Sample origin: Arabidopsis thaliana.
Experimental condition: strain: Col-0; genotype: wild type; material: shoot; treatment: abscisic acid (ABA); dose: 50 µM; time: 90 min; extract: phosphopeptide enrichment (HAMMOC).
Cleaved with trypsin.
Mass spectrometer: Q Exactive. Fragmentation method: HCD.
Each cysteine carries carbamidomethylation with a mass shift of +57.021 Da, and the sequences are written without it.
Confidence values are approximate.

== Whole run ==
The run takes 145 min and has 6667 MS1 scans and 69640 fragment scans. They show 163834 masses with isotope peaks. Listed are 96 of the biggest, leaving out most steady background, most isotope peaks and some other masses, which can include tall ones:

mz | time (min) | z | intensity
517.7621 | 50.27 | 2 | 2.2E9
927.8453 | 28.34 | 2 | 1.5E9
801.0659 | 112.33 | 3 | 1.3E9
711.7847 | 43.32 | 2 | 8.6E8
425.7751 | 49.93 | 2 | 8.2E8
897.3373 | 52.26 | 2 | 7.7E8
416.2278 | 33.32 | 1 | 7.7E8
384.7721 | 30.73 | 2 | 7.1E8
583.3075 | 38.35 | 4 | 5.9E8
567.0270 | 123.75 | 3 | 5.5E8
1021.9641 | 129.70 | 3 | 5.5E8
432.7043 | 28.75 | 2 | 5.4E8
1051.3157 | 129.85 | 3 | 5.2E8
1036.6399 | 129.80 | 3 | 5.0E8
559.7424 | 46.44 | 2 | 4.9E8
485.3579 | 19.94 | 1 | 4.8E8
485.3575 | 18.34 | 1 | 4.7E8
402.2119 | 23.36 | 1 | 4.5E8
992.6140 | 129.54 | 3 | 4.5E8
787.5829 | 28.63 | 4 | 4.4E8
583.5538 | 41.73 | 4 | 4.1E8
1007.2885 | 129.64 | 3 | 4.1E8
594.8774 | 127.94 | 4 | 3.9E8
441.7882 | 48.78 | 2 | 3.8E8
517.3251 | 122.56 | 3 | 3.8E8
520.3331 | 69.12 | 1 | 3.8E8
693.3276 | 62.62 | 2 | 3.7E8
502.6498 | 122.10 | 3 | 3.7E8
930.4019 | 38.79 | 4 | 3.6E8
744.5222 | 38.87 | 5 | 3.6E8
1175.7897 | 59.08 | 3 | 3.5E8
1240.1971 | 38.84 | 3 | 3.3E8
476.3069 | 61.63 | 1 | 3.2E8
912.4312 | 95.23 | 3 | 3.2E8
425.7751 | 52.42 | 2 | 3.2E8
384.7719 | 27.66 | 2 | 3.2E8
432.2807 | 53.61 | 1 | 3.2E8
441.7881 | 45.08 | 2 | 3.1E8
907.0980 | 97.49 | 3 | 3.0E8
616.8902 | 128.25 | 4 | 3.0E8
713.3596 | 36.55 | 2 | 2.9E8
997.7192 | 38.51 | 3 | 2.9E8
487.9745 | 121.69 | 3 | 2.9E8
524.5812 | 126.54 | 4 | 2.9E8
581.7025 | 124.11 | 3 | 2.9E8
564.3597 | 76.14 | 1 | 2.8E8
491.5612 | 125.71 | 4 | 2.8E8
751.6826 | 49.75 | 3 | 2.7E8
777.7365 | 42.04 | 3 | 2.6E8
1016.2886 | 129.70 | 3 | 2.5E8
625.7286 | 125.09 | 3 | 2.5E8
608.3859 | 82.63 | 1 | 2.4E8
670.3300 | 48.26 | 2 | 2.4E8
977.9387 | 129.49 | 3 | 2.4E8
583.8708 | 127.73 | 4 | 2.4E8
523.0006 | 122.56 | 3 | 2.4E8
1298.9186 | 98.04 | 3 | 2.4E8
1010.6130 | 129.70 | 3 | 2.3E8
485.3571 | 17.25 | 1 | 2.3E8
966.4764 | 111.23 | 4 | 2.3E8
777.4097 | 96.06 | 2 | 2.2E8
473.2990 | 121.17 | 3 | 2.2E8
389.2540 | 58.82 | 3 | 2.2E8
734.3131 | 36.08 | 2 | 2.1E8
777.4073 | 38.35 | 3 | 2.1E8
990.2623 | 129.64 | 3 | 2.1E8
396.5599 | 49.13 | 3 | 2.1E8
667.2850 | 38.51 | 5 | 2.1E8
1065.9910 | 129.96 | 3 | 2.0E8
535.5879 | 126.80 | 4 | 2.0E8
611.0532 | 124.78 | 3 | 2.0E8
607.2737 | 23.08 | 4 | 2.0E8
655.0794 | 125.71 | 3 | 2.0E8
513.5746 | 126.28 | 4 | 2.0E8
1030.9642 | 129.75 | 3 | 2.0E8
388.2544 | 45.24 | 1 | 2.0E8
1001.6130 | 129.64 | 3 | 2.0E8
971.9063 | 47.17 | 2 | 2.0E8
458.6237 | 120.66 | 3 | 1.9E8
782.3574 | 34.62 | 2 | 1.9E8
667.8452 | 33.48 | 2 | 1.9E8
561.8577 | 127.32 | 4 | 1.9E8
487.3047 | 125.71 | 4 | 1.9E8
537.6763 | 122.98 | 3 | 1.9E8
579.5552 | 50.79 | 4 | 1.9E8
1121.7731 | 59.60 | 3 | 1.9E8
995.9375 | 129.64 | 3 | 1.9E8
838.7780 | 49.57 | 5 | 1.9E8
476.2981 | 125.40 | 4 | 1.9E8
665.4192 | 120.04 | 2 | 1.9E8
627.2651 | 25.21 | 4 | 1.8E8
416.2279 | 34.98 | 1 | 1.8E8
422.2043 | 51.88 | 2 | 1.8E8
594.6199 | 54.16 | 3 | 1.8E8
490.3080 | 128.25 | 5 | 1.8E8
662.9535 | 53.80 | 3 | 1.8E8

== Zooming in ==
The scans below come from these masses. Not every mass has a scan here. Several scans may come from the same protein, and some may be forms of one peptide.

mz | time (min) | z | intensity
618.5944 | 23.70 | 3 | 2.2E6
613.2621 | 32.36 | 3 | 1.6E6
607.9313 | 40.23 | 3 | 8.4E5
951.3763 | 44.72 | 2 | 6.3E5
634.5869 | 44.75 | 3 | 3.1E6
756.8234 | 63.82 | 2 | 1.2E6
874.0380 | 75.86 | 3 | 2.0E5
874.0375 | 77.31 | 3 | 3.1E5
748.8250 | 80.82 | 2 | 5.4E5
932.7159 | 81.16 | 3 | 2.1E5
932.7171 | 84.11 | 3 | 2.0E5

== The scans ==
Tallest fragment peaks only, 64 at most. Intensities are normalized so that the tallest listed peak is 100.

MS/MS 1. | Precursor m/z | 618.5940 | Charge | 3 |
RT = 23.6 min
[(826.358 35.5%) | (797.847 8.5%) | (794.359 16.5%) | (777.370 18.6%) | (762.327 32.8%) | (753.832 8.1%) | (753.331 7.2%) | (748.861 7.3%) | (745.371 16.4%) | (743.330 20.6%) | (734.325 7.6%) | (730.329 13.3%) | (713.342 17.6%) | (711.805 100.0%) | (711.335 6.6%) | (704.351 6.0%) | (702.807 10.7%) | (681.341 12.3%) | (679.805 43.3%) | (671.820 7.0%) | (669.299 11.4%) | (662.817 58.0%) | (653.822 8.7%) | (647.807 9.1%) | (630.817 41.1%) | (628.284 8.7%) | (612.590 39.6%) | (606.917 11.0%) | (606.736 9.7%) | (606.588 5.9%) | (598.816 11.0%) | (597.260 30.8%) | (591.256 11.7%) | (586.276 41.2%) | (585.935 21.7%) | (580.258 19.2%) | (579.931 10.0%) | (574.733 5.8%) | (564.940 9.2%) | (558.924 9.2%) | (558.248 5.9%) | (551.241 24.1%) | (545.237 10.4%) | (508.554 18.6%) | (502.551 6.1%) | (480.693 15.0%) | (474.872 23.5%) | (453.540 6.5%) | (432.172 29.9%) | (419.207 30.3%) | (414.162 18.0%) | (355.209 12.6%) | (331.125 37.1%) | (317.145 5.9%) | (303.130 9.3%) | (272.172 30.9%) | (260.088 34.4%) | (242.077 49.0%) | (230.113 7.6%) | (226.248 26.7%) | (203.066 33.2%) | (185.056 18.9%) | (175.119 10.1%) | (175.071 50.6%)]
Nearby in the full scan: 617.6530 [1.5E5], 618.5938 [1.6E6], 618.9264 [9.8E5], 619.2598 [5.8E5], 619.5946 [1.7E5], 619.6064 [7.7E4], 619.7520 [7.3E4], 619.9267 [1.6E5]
Candidate: DSGATPIHDGM[Oxidation]RT[Phospho]PM[Oxidation]R (99%)
Protein: Putative transcription elongation factor SPT5 homolog 1 (At4g08350, Q9STN3)
Labelled peaks:
175.12 → y1
419.21 → y3
480.69 → y7++
606.74 → y9++
711.81 → y11++
762.33 → y12++
797.85 → y13++
826.36 → y14++
551.24 → y14+++
203.07 → b2
260.09 → b3
331.13 → b4
432.17 → b5
355.21 → y3-CH4SO
574.73 → y9-CH4SO++
662.82 → y11-H3PO4++
679.81 → y11-CH4SO++
713.34 → y12-H3PO4++
730.33 → y12-CH4SO++
748.86 → y13-H3PO4++
777.37 → y14-H3PO4++
794.36 → y14-CH4SO++
185.06 → b2-H2O
242.08 → b3-H2O
414.16 → b5-H2O
669.30 → b13-H3PO4++
175.07 → a2
303.13 → a4
585.94 → precursor-H3PO4+++
597.26 → precursor-CH4SO+++
612.59 → precursor-H2O+++
230.11 → internal GAT
317.15 → internal SGAT

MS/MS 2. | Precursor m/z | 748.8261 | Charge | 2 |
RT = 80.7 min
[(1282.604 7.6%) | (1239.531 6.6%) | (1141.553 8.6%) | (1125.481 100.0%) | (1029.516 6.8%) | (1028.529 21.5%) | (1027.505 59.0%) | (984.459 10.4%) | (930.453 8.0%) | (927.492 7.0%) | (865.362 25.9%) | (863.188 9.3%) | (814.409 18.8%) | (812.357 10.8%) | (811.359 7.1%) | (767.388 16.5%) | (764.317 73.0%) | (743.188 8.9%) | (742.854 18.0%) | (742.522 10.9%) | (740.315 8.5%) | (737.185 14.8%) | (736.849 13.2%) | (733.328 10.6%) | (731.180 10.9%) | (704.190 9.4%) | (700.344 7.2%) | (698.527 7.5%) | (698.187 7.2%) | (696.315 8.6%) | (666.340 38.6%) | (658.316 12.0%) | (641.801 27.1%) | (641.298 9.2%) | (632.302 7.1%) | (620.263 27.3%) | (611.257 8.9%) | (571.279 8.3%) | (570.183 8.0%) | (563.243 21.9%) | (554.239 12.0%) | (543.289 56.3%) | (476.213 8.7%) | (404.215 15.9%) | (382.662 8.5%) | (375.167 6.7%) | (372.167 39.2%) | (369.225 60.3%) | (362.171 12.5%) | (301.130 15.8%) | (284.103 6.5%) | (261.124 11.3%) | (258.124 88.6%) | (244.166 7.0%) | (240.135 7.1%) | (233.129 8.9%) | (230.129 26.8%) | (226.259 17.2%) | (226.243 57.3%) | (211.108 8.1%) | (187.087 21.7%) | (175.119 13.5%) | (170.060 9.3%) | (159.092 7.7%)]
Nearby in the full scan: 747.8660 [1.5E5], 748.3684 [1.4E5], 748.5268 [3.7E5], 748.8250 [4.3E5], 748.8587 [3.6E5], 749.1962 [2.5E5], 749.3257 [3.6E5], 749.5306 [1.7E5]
Candidate: AWNPYTPMS[Phospho]PPR (99%)
Protein: Putative transcription elongation factor SPT5 homolog 1 (At4g08350, Q9STN3)
Labelled peaks:
175.12 → y1
369.23 → y3
764.32 → y6
382.66 → y6++
865.36 → y7
1125.48 → y9
563.24 → y9++
1239.53 → y10
620.26 → y10++
258.12 → b2
372.17 → b3
733.33 → b6
666.34 → y6-H3PO4
767.39 → y7-H3PO4
930.45 → y8-H3PO4
1027.51 → y9-H3PO4
554.24 → y9-H2O++
1141.55 → y10-H3PO4
571.28 → y10-H3PO4++
611.26 → y10-H2O++
230.13 → a2
740.32 → precursor-NH3++
233.13 → internal PY-CO
261.12 → internal PY
301.13 → internal WN
362.17 → internal PYT
375.17 → internal NPY
476.21 → internal NPYT
159.09 → imm(W)

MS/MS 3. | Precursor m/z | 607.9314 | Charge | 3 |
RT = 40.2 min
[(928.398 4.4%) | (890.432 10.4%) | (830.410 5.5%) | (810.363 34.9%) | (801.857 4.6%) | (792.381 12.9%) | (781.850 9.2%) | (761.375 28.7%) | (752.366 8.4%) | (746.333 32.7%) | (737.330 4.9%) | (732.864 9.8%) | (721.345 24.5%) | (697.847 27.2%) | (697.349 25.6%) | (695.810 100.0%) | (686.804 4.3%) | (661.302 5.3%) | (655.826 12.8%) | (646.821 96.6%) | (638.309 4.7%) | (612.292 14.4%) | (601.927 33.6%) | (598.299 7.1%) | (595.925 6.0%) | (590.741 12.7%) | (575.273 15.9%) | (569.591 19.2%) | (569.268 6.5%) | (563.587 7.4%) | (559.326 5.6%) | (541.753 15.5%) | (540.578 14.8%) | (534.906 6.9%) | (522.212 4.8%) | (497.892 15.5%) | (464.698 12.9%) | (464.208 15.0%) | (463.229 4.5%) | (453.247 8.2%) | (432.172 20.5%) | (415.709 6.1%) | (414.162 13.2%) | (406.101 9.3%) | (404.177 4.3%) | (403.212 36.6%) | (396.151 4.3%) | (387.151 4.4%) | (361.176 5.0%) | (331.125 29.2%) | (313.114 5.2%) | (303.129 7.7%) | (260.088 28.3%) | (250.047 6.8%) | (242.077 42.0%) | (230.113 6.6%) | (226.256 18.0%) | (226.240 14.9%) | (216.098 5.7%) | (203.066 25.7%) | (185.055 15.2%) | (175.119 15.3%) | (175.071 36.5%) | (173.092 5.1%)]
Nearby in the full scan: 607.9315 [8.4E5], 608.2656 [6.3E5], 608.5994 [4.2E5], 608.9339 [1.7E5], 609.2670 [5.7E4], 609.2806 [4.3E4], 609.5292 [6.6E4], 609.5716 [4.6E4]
Relative to scan 1, this peptide measures about 31.99 Da lighter. The peaks in common include that scan's b2, b3, b4, b5 and y1. Shifted by that mass, divided by the ion's charge: that scan's y7++ to 464.70, y9++ to 590.74, y11++ to 695.81, y12++ to 746.33, y13++ to 781.85.
Candidate: DSGATPIHDGMRT[Phospho]PMR (99%)
Protein: Putative transcription elongation factor SPT5 homolog 1 (At4g08350, Q9STN3)
Labelled peaks:
175.12 → y1
403.21 → y3
928.40 → y7
464.70 → y7++
522.21 → y8++
590.74 → y9++
695.81 → y11++
746.33 → y12++
781.85 → y13++
810.36 → y14++
540.58 → y14+++
569.59 → y15+++
203.07 → b2
260.09 → b3
331.13 → b4
432.17 → b5
830.41 → y7-H3PO4
415.71 → y7-H3PO4++
541.75 → y9-H3PO4++
598.30 → y10-H3PO4++
646.82 → y11-H3PO4++
686.80 → y11-H2O++
697.35 → y12-H3PO4++
737.33 → y12-H2O++
732.86 → y13-H3PO4++
761.38 → y14-H3PO4++
801.86 → y14-NH3++
185.06 → b2-H2O
242.08 → b3-H2O
313.11 → b4-H2O
414.16 → b5-H2O
661.30 → b13-H3PO4++
175.07 → a2
303.13 → a4
404.18 → a5
575.27 → precursor-H3PO4+++
601.93 → precursor-H2O+++
173.09 → internal AT
216.10 → internal SGA
230.11 → internal GAT
463.23 → internal PIHD
697.85 → y12-H3PO4++ isotope

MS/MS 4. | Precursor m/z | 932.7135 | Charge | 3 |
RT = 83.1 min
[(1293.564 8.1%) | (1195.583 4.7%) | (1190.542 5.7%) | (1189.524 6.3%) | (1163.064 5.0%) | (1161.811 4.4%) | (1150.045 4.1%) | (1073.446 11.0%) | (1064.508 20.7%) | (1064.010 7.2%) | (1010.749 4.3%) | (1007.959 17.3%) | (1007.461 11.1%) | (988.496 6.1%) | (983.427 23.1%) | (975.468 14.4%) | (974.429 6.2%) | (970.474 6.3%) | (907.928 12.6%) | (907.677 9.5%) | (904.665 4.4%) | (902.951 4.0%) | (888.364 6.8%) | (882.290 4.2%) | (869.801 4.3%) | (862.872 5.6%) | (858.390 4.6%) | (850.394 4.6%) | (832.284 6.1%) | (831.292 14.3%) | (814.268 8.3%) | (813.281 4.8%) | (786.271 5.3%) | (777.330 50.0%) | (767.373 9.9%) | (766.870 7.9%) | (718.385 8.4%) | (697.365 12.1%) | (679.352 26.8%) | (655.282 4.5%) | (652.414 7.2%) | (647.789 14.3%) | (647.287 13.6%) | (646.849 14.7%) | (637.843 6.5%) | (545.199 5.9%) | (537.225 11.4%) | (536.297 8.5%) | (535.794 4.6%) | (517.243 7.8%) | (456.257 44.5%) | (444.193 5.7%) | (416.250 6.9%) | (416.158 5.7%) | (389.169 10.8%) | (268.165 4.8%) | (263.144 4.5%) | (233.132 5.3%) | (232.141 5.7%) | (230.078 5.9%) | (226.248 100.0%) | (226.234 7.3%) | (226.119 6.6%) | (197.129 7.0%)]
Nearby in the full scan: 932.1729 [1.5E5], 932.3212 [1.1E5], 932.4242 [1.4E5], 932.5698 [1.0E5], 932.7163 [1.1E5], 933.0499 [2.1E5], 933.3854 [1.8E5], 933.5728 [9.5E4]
Candidate: DNWEDGNPGSWGTSPQYQPGS[Phospho]PPSR (90%)
Protein: Putative transcription elongation factor SPT5 homolog 1 (At4g08350, Q9STN3)
Labelled peaks:
456.26 → y4
777.33 → y7
389.17 → y7++
1293.56 → y11
647.29 → y11++
862.87 → y15++
983.43 → y18++
230.08 → b2
416.16 → b3
545.20 → b4
831.29 → b7
263.14 → y5-H3PO4++
679.35 → y7-H3PO4
888.36 → y8-NH3
444.19 → y8-H2O++
970.47 → y9-H3PO4
1195.58 → y11-H3PO4
974.43 → y18-H2O++
813.28 → b7-H2O
814.27 → b7-NH3
517.24 → internal PQYQ
647.79 → y11++ isotope

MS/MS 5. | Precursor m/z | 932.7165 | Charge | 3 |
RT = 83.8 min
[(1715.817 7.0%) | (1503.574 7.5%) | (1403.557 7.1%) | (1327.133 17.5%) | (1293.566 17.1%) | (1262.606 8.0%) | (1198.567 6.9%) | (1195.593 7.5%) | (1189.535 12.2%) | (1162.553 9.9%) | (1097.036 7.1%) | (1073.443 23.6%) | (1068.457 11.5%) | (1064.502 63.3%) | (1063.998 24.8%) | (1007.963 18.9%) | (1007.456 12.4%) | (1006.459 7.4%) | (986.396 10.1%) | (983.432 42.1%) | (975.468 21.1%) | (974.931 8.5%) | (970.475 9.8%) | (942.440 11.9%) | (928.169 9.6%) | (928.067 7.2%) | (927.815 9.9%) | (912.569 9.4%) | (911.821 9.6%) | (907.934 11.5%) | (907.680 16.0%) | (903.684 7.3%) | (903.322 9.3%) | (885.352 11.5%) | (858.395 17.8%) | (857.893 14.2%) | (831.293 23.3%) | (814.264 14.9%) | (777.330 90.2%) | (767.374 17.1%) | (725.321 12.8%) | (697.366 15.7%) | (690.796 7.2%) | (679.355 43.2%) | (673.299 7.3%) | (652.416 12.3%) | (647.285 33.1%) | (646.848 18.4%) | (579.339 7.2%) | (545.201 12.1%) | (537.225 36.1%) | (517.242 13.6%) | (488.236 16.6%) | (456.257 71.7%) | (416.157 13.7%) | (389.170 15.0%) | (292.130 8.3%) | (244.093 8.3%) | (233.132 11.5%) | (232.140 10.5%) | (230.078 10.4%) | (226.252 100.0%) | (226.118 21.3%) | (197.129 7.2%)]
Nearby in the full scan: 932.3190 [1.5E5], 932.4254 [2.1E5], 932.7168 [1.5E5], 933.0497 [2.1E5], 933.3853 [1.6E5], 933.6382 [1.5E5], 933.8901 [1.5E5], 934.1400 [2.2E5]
Same precursor as scan 4. The peaks in common include that scan's b4, b7, y4, y7, y7++, y11, y11++ and y18++.
Candidate: DNWEDGNPGSWGTSPQYQPGS[Phospho]PPSR (90%)
Protein: Putative transcription elongation factor SPT5 homolog 1 (At4g08350, Q9STN3)
Labelled peaks:
456.26 → y4
777.33 → y7
389.17 → y7++
1068.46 → y9
1293.57 → y11
647.29 → y11++
690.80 → y12++
983.43 → y18++
230.08 → b2
416.16 → b3
545.20 → b4
831.29 → b7
1503.57 → b14
679.36 → y7-H3PO4
970.48 → y9-H3PO4
1195.59 → y11-H3PO4
814.26 → b7-NH3
517.24 → internal PQYQ

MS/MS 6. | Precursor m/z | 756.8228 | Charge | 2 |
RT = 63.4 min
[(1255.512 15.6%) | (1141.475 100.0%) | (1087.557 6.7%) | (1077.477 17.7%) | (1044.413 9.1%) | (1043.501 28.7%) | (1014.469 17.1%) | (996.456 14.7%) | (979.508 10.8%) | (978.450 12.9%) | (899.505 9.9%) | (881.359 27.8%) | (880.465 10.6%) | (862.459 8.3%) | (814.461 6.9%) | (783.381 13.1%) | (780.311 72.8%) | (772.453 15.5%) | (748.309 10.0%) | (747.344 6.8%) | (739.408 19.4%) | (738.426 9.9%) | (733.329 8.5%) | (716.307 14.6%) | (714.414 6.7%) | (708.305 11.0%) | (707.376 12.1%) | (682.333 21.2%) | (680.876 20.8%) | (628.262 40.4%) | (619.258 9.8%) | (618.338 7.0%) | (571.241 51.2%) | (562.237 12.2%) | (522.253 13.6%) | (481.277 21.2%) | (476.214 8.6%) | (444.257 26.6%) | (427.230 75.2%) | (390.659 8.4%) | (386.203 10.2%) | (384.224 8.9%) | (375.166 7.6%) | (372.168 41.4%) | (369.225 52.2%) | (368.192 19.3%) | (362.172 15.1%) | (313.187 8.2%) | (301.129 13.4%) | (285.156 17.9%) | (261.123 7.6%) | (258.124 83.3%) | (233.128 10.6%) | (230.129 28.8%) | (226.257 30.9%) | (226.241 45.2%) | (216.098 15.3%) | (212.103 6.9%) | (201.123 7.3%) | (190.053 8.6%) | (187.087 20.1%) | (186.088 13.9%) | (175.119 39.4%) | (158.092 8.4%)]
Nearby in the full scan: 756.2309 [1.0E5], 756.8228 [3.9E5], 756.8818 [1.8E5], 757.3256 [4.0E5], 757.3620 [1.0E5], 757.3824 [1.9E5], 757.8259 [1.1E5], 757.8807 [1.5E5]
Compared with scan 2, this peptide measures about 15.99 Da heavier. Shared peaks include that scan's b2, b3, b6, y1 and y3. Shifted by that mass, divided by the ion's charge: that scan's y6 to 780.31, y6++ to 390.66, y7 to 881.36, y9 to 1141.48, y9++ to 571.24.
Candidate: AWNPYTPM[Oxidation]S[Phospho]PPR (99%)
Protein: Putative transcription elongation factor SPT5 homolog 1 (At4g08350, Q9STN3)
Labelled peaks:
175.12 → y1
369.23 → y3
780.31 → y6
390.66 → y6++
881.36 → y7
1044.41 → y8
1141.48 → y9
571.24 → y9++
1255.51 → y10
628.26 → y10++
258.12 → b2
372.17 → b3
733.33 → b6
158.09 → y1-NH3
682.33 → y6-H3PO4
783.38 → y7-H3PO4
1043.50 → y9-H3PO4
1077.48 → y9-CH4SO
522.25 → y9-H3PO4++
562.24 → y9-H2O++
619.26 → y10-H2O++
716.31 → b6-NH3
230.13 → a2
748.31 → precursor-NH3++
212.10 → internal NP
233.13 → internal PY-CO
261.12 → internal PY
301.13 → internal WN
362.17 → internal PYT
375.17 → internal NPY
476.21 → internal NPYT

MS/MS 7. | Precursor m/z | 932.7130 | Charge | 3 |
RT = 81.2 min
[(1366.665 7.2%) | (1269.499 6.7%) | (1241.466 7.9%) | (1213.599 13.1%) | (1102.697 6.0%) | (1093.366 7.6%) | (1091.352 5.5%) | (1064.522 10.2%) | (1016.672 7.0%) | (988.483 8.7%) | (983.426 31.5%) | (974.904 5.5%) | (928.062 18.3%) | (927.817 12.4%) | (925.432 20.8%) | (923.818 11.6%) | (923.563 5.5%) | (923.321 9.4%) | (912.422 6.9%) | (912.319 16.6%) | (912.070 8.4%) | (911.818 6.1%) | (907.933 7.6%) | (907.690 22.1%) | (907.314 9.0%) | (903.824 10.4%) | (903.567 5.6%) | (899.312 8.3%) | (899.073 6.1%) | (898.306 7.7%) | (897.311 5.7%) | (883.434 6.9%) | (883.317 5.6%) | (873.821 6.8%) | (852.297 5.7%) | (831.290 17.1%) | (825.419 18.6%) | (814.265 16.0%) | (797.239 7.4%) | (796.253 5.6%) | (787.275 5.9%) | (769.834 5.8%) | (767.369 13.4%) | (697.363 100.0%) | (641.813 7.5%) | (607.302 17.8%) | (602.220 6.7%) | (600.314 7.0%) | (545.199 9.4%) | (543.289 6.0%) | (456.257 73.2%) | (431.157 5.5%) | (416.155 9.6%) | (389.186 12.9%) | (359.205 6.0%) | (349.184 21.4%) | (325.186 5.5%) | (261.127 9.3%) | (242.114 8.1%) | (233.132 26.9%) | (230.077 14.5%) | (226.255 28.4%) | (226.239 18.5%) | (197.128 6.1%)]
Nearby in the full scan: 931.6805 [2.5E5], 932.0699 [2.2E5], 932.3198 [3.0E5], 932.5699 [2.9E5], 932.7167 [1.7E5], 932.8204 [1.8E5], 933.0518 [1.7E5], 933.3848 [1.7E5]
Same precursor as scan 4, but 2 min earlier. A modification may sit on another residue here, which would move the fragments between the two sites. Shared peaks include that scan's b2, b3, b4, b7, y4 and y18++.
Candidate: DNWEDGNPGSWGTS[Phospho]PQYQPGSPPSR (90%)
Protein: Putative transcription elongation factor SPT5 homolog 1 (At4g08350, Q9STN3)
Labelled peaks:
359.21 → y3
456.26 → y4
543.29 → y5
600.31 → y6
697.36 → y7
349.18 → y7++
825.42 → y8
988.48 → y9
1213.60 → y11
607.30 → y11++
769.83 → y14++
983.43 → y18++
230.08 → b2
416.16 → b3
545.20 → b4
831.29 → b7
641.81 → y12-H3PO4++
974.90 → y18-NH3++
814.27 → b7-NH3
1241.47 → b11-NH3
242.11 → internal PGS
431.16 → internal WED

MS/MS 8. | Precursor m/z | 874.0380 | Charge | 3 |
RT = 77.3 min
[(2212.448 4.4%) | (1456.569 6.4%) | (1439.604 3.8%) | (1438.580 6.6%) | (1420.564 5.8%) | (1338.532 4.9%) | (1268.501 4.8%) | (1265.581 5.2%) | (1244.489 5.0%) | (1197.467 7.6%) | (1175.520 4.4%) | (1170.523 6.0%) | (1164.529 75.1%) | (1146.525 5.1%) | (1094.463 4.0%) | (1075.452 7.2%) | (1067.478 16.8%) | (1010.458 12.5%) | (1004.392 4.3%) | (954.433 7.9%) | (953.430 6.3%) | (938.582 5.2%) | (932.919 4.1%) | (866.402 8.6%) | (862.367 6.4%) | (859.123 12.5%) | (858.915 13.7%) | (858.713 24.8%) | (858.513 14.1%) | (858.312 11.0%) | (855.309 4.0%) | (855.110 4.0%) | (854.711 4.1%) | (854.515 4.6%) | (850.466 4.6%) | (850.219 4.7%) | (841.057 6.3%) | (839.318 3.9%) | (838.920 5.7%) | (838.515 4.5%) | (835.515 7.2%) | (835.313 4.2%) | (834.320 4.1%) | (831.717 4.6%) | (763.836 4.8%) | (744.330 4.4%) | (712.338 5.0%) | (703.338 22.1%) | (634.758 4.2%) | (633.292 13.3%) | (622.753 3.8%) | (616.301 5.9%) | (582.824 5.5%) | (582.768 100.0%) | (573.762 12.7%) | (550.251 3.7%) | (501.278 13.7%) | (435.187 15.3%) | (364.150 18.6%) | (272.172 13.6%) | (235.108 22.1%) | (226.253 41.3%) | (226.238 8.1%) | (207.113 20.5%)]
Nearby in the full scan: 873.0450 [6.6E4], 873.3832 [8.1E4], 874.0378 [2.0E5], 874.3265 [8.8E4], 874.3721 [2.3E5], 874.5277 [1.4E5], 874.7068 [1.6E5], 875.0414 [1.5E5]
Candidate: AYEAPT[Phospho]PGSGWASTPGGSYSDAGTPR (90%); AYEAPTPGS[Phospho]GWASTPGGSYSDAGTPR (5%)
Positional isomers that this scan does not fully resolve.
Protein: Putative transcription elongation factor SPT5 homolog 1 (At4g08350, Q9STN3)
Labelled peaks for the leading candidate:
272.17 → y2
501.28 → y5
616.30 → y6
703.34 → y7
866.40 → y8
953.43 → y9
1010.46 → y10
1067.48 → y11
1164.53 → y12
582.77 → y12++
1265.58 → y13
633.29 → y13++
954.43 → y20++
235.11 → b2
364.15 → b3
435.19 → b4
1197.47 → b11
1268.50 → b12
1456.57 → b14
1146.53 → y12-H2O
573.76 → y12-H2O++
1170.52 → b12-H3PO4
1438.58 → b14-H2O
207.11 → a2

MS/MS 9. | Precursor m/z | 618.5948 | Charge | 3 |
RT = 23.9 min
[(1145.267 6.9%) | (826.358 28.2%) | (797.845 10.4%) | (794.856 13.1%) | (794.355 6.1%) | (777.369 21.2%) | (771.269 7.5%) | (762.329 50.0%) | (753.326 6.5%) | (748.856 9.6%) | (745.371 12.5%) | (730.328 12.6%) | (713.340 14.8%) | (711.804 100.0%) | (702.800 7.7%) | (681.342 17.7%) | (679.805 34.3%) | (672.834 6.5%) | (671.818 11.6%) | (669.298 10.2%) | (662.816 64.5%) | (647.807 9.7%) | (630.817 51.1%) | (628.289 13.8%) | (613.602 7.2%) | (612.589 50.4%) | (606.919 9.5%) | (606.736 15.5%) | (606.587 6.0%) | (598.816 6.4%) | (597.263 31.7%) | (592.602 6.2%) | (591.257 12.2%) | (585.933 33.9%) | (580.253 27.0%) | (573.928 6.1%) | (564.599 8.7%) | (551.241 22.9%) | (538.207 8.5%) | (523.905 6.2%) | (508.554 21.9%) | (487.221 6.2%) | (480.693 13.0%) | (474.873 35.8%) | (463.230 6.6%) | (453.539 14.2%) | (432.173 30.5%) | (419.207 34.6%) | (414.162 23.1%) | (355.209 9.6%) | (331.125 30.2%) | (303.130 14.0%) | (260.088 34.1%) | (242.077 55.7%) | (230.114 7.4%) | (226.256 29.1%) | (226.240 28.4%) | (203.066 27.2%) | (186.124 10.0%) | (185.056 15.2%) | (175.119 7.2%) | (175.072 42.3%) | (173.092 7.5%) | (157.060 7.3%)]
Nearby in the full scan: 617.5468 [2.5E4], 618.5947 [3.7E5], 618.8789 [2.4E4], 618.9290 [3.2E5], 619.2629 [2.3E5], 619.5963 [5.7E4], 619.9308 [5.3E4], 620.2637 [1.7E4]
Same precursor as scan 1 and at about the same time. Recurring here: scan 1's y3, y7++, y9++, y11++, y12++, y13++, y14++ and y14+++.
Candidate: DSGATPIHDGM[Oxidation]RT[Phospho]PM[Oxidation]R (99%)
Protein: Putative transcription elongation factor SPT5 homolog 1 (At4g08350, Q9STN3)
Labelled peaks:
175.12 → y1
419.21 → y3
480.69 → y7++
538.21 → y8++
606.74 → y9++
711.80 → y11++
762.33 → y12++
797.85 → y13++
826.36 → y14++
551.24 → y14+++
580.25 → y15+++
203.07 → b2
260.09 → b3
331.13 → b4
432.17 → b5
355.21 → y3-CH4SO
662.82 → y11-H3PO4++
679.81 → y11-CH4SO++
702.80 → y11-H2O++
713.34 → y12-H3PO4++
730.33 → y12-CH4SO++
753.33 → y12-H2O++
748.86 → y13-H3PO4++
777.37 → y14-H3PO4++
794.36 → y14-CH4SO++
185.06 → b2-H2O
242.08 → b3-H2O
414.16 → b5-H2O
669.30 → b13-H3PO4++
175.07 → a2
303.13 → a4
585.93 → precursor-H3PO4+++
597.26 → precursor-CH4SO+++
612.59 → precursor-H2O+++
173.09 → internal AT
230.11 → internal GAT
463.23 → internal PIHD

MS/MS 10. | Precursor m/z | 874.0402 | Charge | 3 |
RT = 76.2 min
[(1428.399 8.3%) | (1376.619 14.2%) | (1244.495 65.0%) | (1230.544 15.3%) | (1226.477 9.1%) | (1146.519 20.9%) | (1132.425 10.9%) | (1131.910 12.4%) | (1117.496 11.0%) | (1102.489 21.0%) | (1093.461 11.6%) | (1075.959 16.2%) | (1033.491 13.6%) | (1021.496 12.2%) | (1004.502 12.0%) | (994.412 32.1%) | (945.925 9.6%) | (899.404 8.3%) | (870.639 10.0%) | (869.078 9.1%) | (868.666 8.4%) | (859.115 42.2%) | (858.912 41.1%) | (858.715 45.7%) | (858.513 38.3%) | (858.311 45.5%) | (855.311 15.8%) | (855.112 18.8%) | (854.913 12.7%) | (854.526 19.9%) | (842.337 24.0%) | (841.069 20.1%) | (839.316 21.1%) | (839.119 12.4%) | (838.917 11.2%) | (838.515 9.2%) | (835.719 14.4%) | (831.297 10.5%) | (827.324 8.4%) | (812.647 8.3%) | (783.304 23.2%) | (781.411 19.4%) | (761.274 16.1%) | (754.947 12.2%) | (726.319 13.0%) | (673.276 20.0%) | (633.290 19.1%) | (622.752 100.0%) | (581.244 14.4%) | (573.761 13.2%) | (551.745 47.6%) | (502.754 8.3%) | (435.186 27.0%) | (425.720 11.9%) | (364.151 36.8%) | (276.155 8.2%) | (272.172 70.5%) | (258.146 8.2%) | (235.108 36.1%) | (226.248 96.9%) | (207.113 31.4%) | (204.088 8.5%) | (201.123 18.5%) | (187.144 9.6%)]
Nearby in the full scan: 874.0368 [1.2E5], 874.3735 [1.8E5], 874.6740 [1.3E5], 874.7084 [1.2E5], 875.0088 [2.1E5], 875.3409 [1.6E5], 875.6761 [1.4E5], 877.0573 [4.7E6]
The same precursor as scan 8. A modification may sit on another residue here, which would move the fragments between the two sites. Shared peaks include that scan's b2, b3, b4 and y2.
Candidate: AYEAPTPGSGWASTPGGSYSDAGT[Phospho]PR (85%); anything else (15%)
Protein: Putative transcription elongation factor SPT5 homolog 1 (At4g08350, Q9STN3)
Labelled peaks:
272.17 → y2
581.24 → y5
783.30 → y7
1244.50 → y12
622.75 → y12++
673.28 → y13++
994.41 → y20++
1093.46 → y22++
235.11 → b2
364.15 → b3
435.19 → b4
633.29 → b6
1117.50 → b11
1376.62 → b14
1146.52 → y12-H3PO4
1226.48 → y12-H2O
573.76 → y12-H3PO4++
207.11 → a2

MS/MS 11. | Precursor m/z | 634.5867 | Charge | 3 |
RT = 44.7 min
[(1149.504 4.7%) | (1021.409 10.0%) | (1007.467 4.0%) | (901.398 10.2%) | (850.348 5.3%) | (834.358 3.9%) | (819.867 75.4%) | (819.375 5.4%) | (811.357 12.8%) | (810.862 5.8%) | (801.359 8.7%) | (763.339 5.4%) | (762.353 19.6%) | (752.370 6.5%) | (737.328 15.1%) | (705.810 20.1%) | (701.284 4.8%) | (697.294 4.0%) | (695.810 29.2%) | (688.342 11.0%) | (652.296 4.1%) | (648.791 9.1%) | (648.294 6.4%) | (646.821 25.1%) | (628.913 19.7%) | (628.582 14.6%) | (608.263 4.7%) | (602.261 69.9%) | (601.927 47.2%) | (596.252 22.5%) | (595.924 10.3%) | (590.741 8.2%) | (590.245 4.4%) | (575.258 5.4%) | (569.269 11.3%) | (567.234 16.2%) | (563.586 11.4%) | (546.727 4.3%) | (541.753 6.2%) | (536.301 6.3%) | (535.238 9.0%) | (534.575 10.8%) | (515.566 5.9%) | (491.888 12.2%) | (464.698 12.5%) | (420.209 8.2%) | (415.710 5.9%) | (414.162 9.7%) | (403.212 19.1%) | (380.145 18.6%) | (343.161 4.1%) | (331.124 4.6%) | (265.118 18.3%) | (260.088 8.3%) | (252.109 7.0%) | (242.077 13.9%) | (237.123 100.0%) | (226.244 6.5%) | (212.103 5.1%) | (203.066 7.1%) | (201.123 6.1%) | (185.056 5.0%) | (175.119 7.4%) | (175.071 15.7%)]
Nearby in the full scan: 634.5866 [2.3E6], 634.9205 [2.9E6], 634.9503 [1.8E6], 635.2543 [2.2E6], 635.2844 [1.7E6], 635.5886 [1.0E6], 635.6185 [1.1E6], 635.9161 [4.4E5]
Relative to scan 3, the neutral mass is about 79.97 Da heavier. The peaks in common include that scan's b2, b3, b4, y1, y3, y7++, y9++ and y11++. Moved by the same mass, divided by the ion's charge: that scan's y14++ to 850.35, y14+++ to 567.23.
Candidate: DSGAT[Phospho]PIHDGMRT[Phospho]PMR (99%)
Protein: Putative transcription elongation factor SPT5 homolog 1 (At4g08350, Q9STN3)
Labelled peaks:
175.12 → y1
403.21 → y3
464.70 → y7++
590.74 → y9++
695.81 → y11++
850.35 → y14++
567.23 → y14+++
203.07 → b2
260.09 → b3
331.12 → b4
415.71 → y7-H3PO4++
541.75 → y9-H3PO4++
646.82 → y11-H3PO4++
737.33 → y12-H3PO4++
801.36 → y14-H3PO4++
185.06 → b2-H2O
242.08 → b3-H2O
414.16 → b5-H3PO4
701.28 → b13-H3PO4++
175.07 → a2
601.93 → precursor-H3PO4+++
628.58 → precursor-H2O+++
628.91 → precursor-NH3+++
602.26 → precursor-H3PO4+++ isotope

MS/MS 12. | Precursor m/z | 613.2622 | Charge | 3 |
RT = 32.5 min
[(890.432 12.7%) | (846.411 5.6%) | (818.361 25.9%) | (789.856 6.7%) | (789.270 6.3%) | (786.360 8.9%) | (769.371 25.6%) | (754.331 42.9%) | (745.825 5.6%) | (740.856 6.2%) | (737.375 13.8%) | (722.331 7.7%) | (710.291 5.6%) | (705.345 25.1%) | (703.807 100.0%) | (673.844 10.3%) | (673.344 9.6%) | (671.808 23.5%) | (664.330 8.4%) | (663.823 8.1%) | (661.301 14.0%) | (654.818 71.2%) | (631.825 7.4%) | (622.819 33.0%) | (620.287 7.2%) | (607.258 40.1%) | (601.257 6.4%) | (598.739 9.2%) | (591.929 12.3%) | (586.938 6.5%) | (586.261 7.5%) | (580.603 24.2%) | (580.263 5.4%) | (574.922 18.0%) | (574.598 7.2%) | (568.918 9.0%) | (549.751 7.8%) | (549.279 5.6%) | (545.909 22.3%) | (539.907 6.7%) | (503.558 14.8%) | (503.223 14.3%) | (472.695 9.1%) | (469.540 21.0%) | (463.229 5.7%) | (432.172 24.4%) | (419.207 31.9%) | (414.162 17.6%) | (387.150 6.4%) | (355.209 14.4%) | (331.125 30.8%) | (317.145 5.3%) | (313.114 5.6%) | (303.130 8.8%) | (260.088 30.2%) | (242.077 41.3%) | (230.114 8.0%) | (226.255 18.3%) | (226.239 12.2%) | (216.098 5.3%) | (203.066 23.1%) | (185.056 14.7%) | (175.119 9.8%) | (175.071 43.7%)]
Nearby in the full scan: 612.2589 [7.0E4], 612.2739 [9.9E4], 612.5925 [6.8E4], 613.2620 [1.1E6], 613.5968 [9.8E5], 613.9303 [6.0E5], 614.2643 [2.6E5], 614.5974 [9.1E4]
Compared with scan 1, this peptide measures about 16.00 Da lighter. The peaks in common include scan 1's b2, b3, b4, b5, y1 and y3. Shifted by that mass, divided by the ion's charge: scan 1's y7++ to 472.70, y9++ to 598.74, y11++ to 703.81, y12++ to 754.33, y13++ to 789.86.
Candidate: DSGATPIHDGMRT[Phospho]PM[Oxidation]R (98%)
Protein: Putative transcription elongation factor SPT5 homolog 1 (At4g08350, Q9STN3)
Labelled peaks:
175.12 → y1
419.21 → y3
472.70 → y7++
598.74 → y9++
703.81 → y11++
754.33 → y12++
789.86 → y13++
818.36 → y14++
545.91 → y14+++
574.92 → y15+++
203.07 → b2
260.09 → b3
331.13 → b4
432.17 → b5
710.29 → b13++
355.21 → y3-CH4SO
846.41 → y7-H3PO4
549.75 → y9-H3PO4++
654.82 → y11-H3PO4++
671.81 → y11-CH4SO++
705.35 → y12-H3PO4++
722.33 → y12-CH4SO++
745.83 → y12-NH3++
740.86 → y13-H3PO4++
769.37 → y14-H3PO4++
786.36 → y14-CH4SO++
185.06 → b2-H2O
242.08 → b3-H2O
313.11 → b4-H2O
414.16 → b5-H2O
661.30 → b13-H3PO4++
175.07 → a2
303.13 → a4
580.60 → precursor-H3PO4+++
591.93 → precursor-CH4SO+++
607.26 → precursor-H2O+++
216.10 → internal SGA
230.11 → internal GAT
317.15 → internal SGAT
463.23 → internal PIHD

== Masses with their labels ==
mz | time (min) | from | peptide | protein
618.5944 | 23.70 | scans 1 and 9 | DSGATPIHDGM[Oxidation]RT[Phospho]PM[Oxidation]R | At4g08350
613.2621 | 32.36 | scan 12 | DSGATPIHDGMRT[Phospho]PM[Oxidation]R | At4g08350
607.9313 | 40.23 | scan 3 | DSGATPIHDGMRT[Phospho]PMR | At4g08350
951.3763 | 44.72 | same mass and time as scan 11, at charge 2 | DSGAT[Phospho]PIHDGMRT[Phospho]PMR | At4g08350
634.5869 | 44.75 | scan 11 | DSGAT[Phospho]PIHDGMRT[Phospho]PMR | At4g08350
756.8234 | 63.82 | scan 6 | AWNPYTPM[Oxidation]S[Phospho]PPR | At4g08350
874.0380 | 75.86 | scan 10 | AYEAPTPGSGWASTPGGSYSDAGT[Phospho]PR | At4g08350
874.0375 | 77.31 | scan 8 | AYEAPT[Phospho]PGSGWASTPGGSYSDAGTPR (site uncertain) | At4g08350
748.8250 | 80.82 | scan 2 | AWNPYTPMS[Phospho]PPR | At4g08350
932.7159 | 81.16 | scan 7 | DNWEDGNPGSWGTS[Phospho]PQYQPGSPPSR | At4g08350
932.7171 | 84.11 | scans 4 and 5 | DNWEDGNPGSWGTSPQYQPGS[Phospho]PPSR | At4g08350

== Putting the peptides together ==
- Scans 1, 2, 3, 4, 5, 6, 7, 8, 9, 10, 11 and 12: 4 peptides of Putative transcription elongation factor SPT5 homolog 1 (At4g08350, Q9STN3). These scans cover residues 796-811 and 814-876 of its 1041 residues.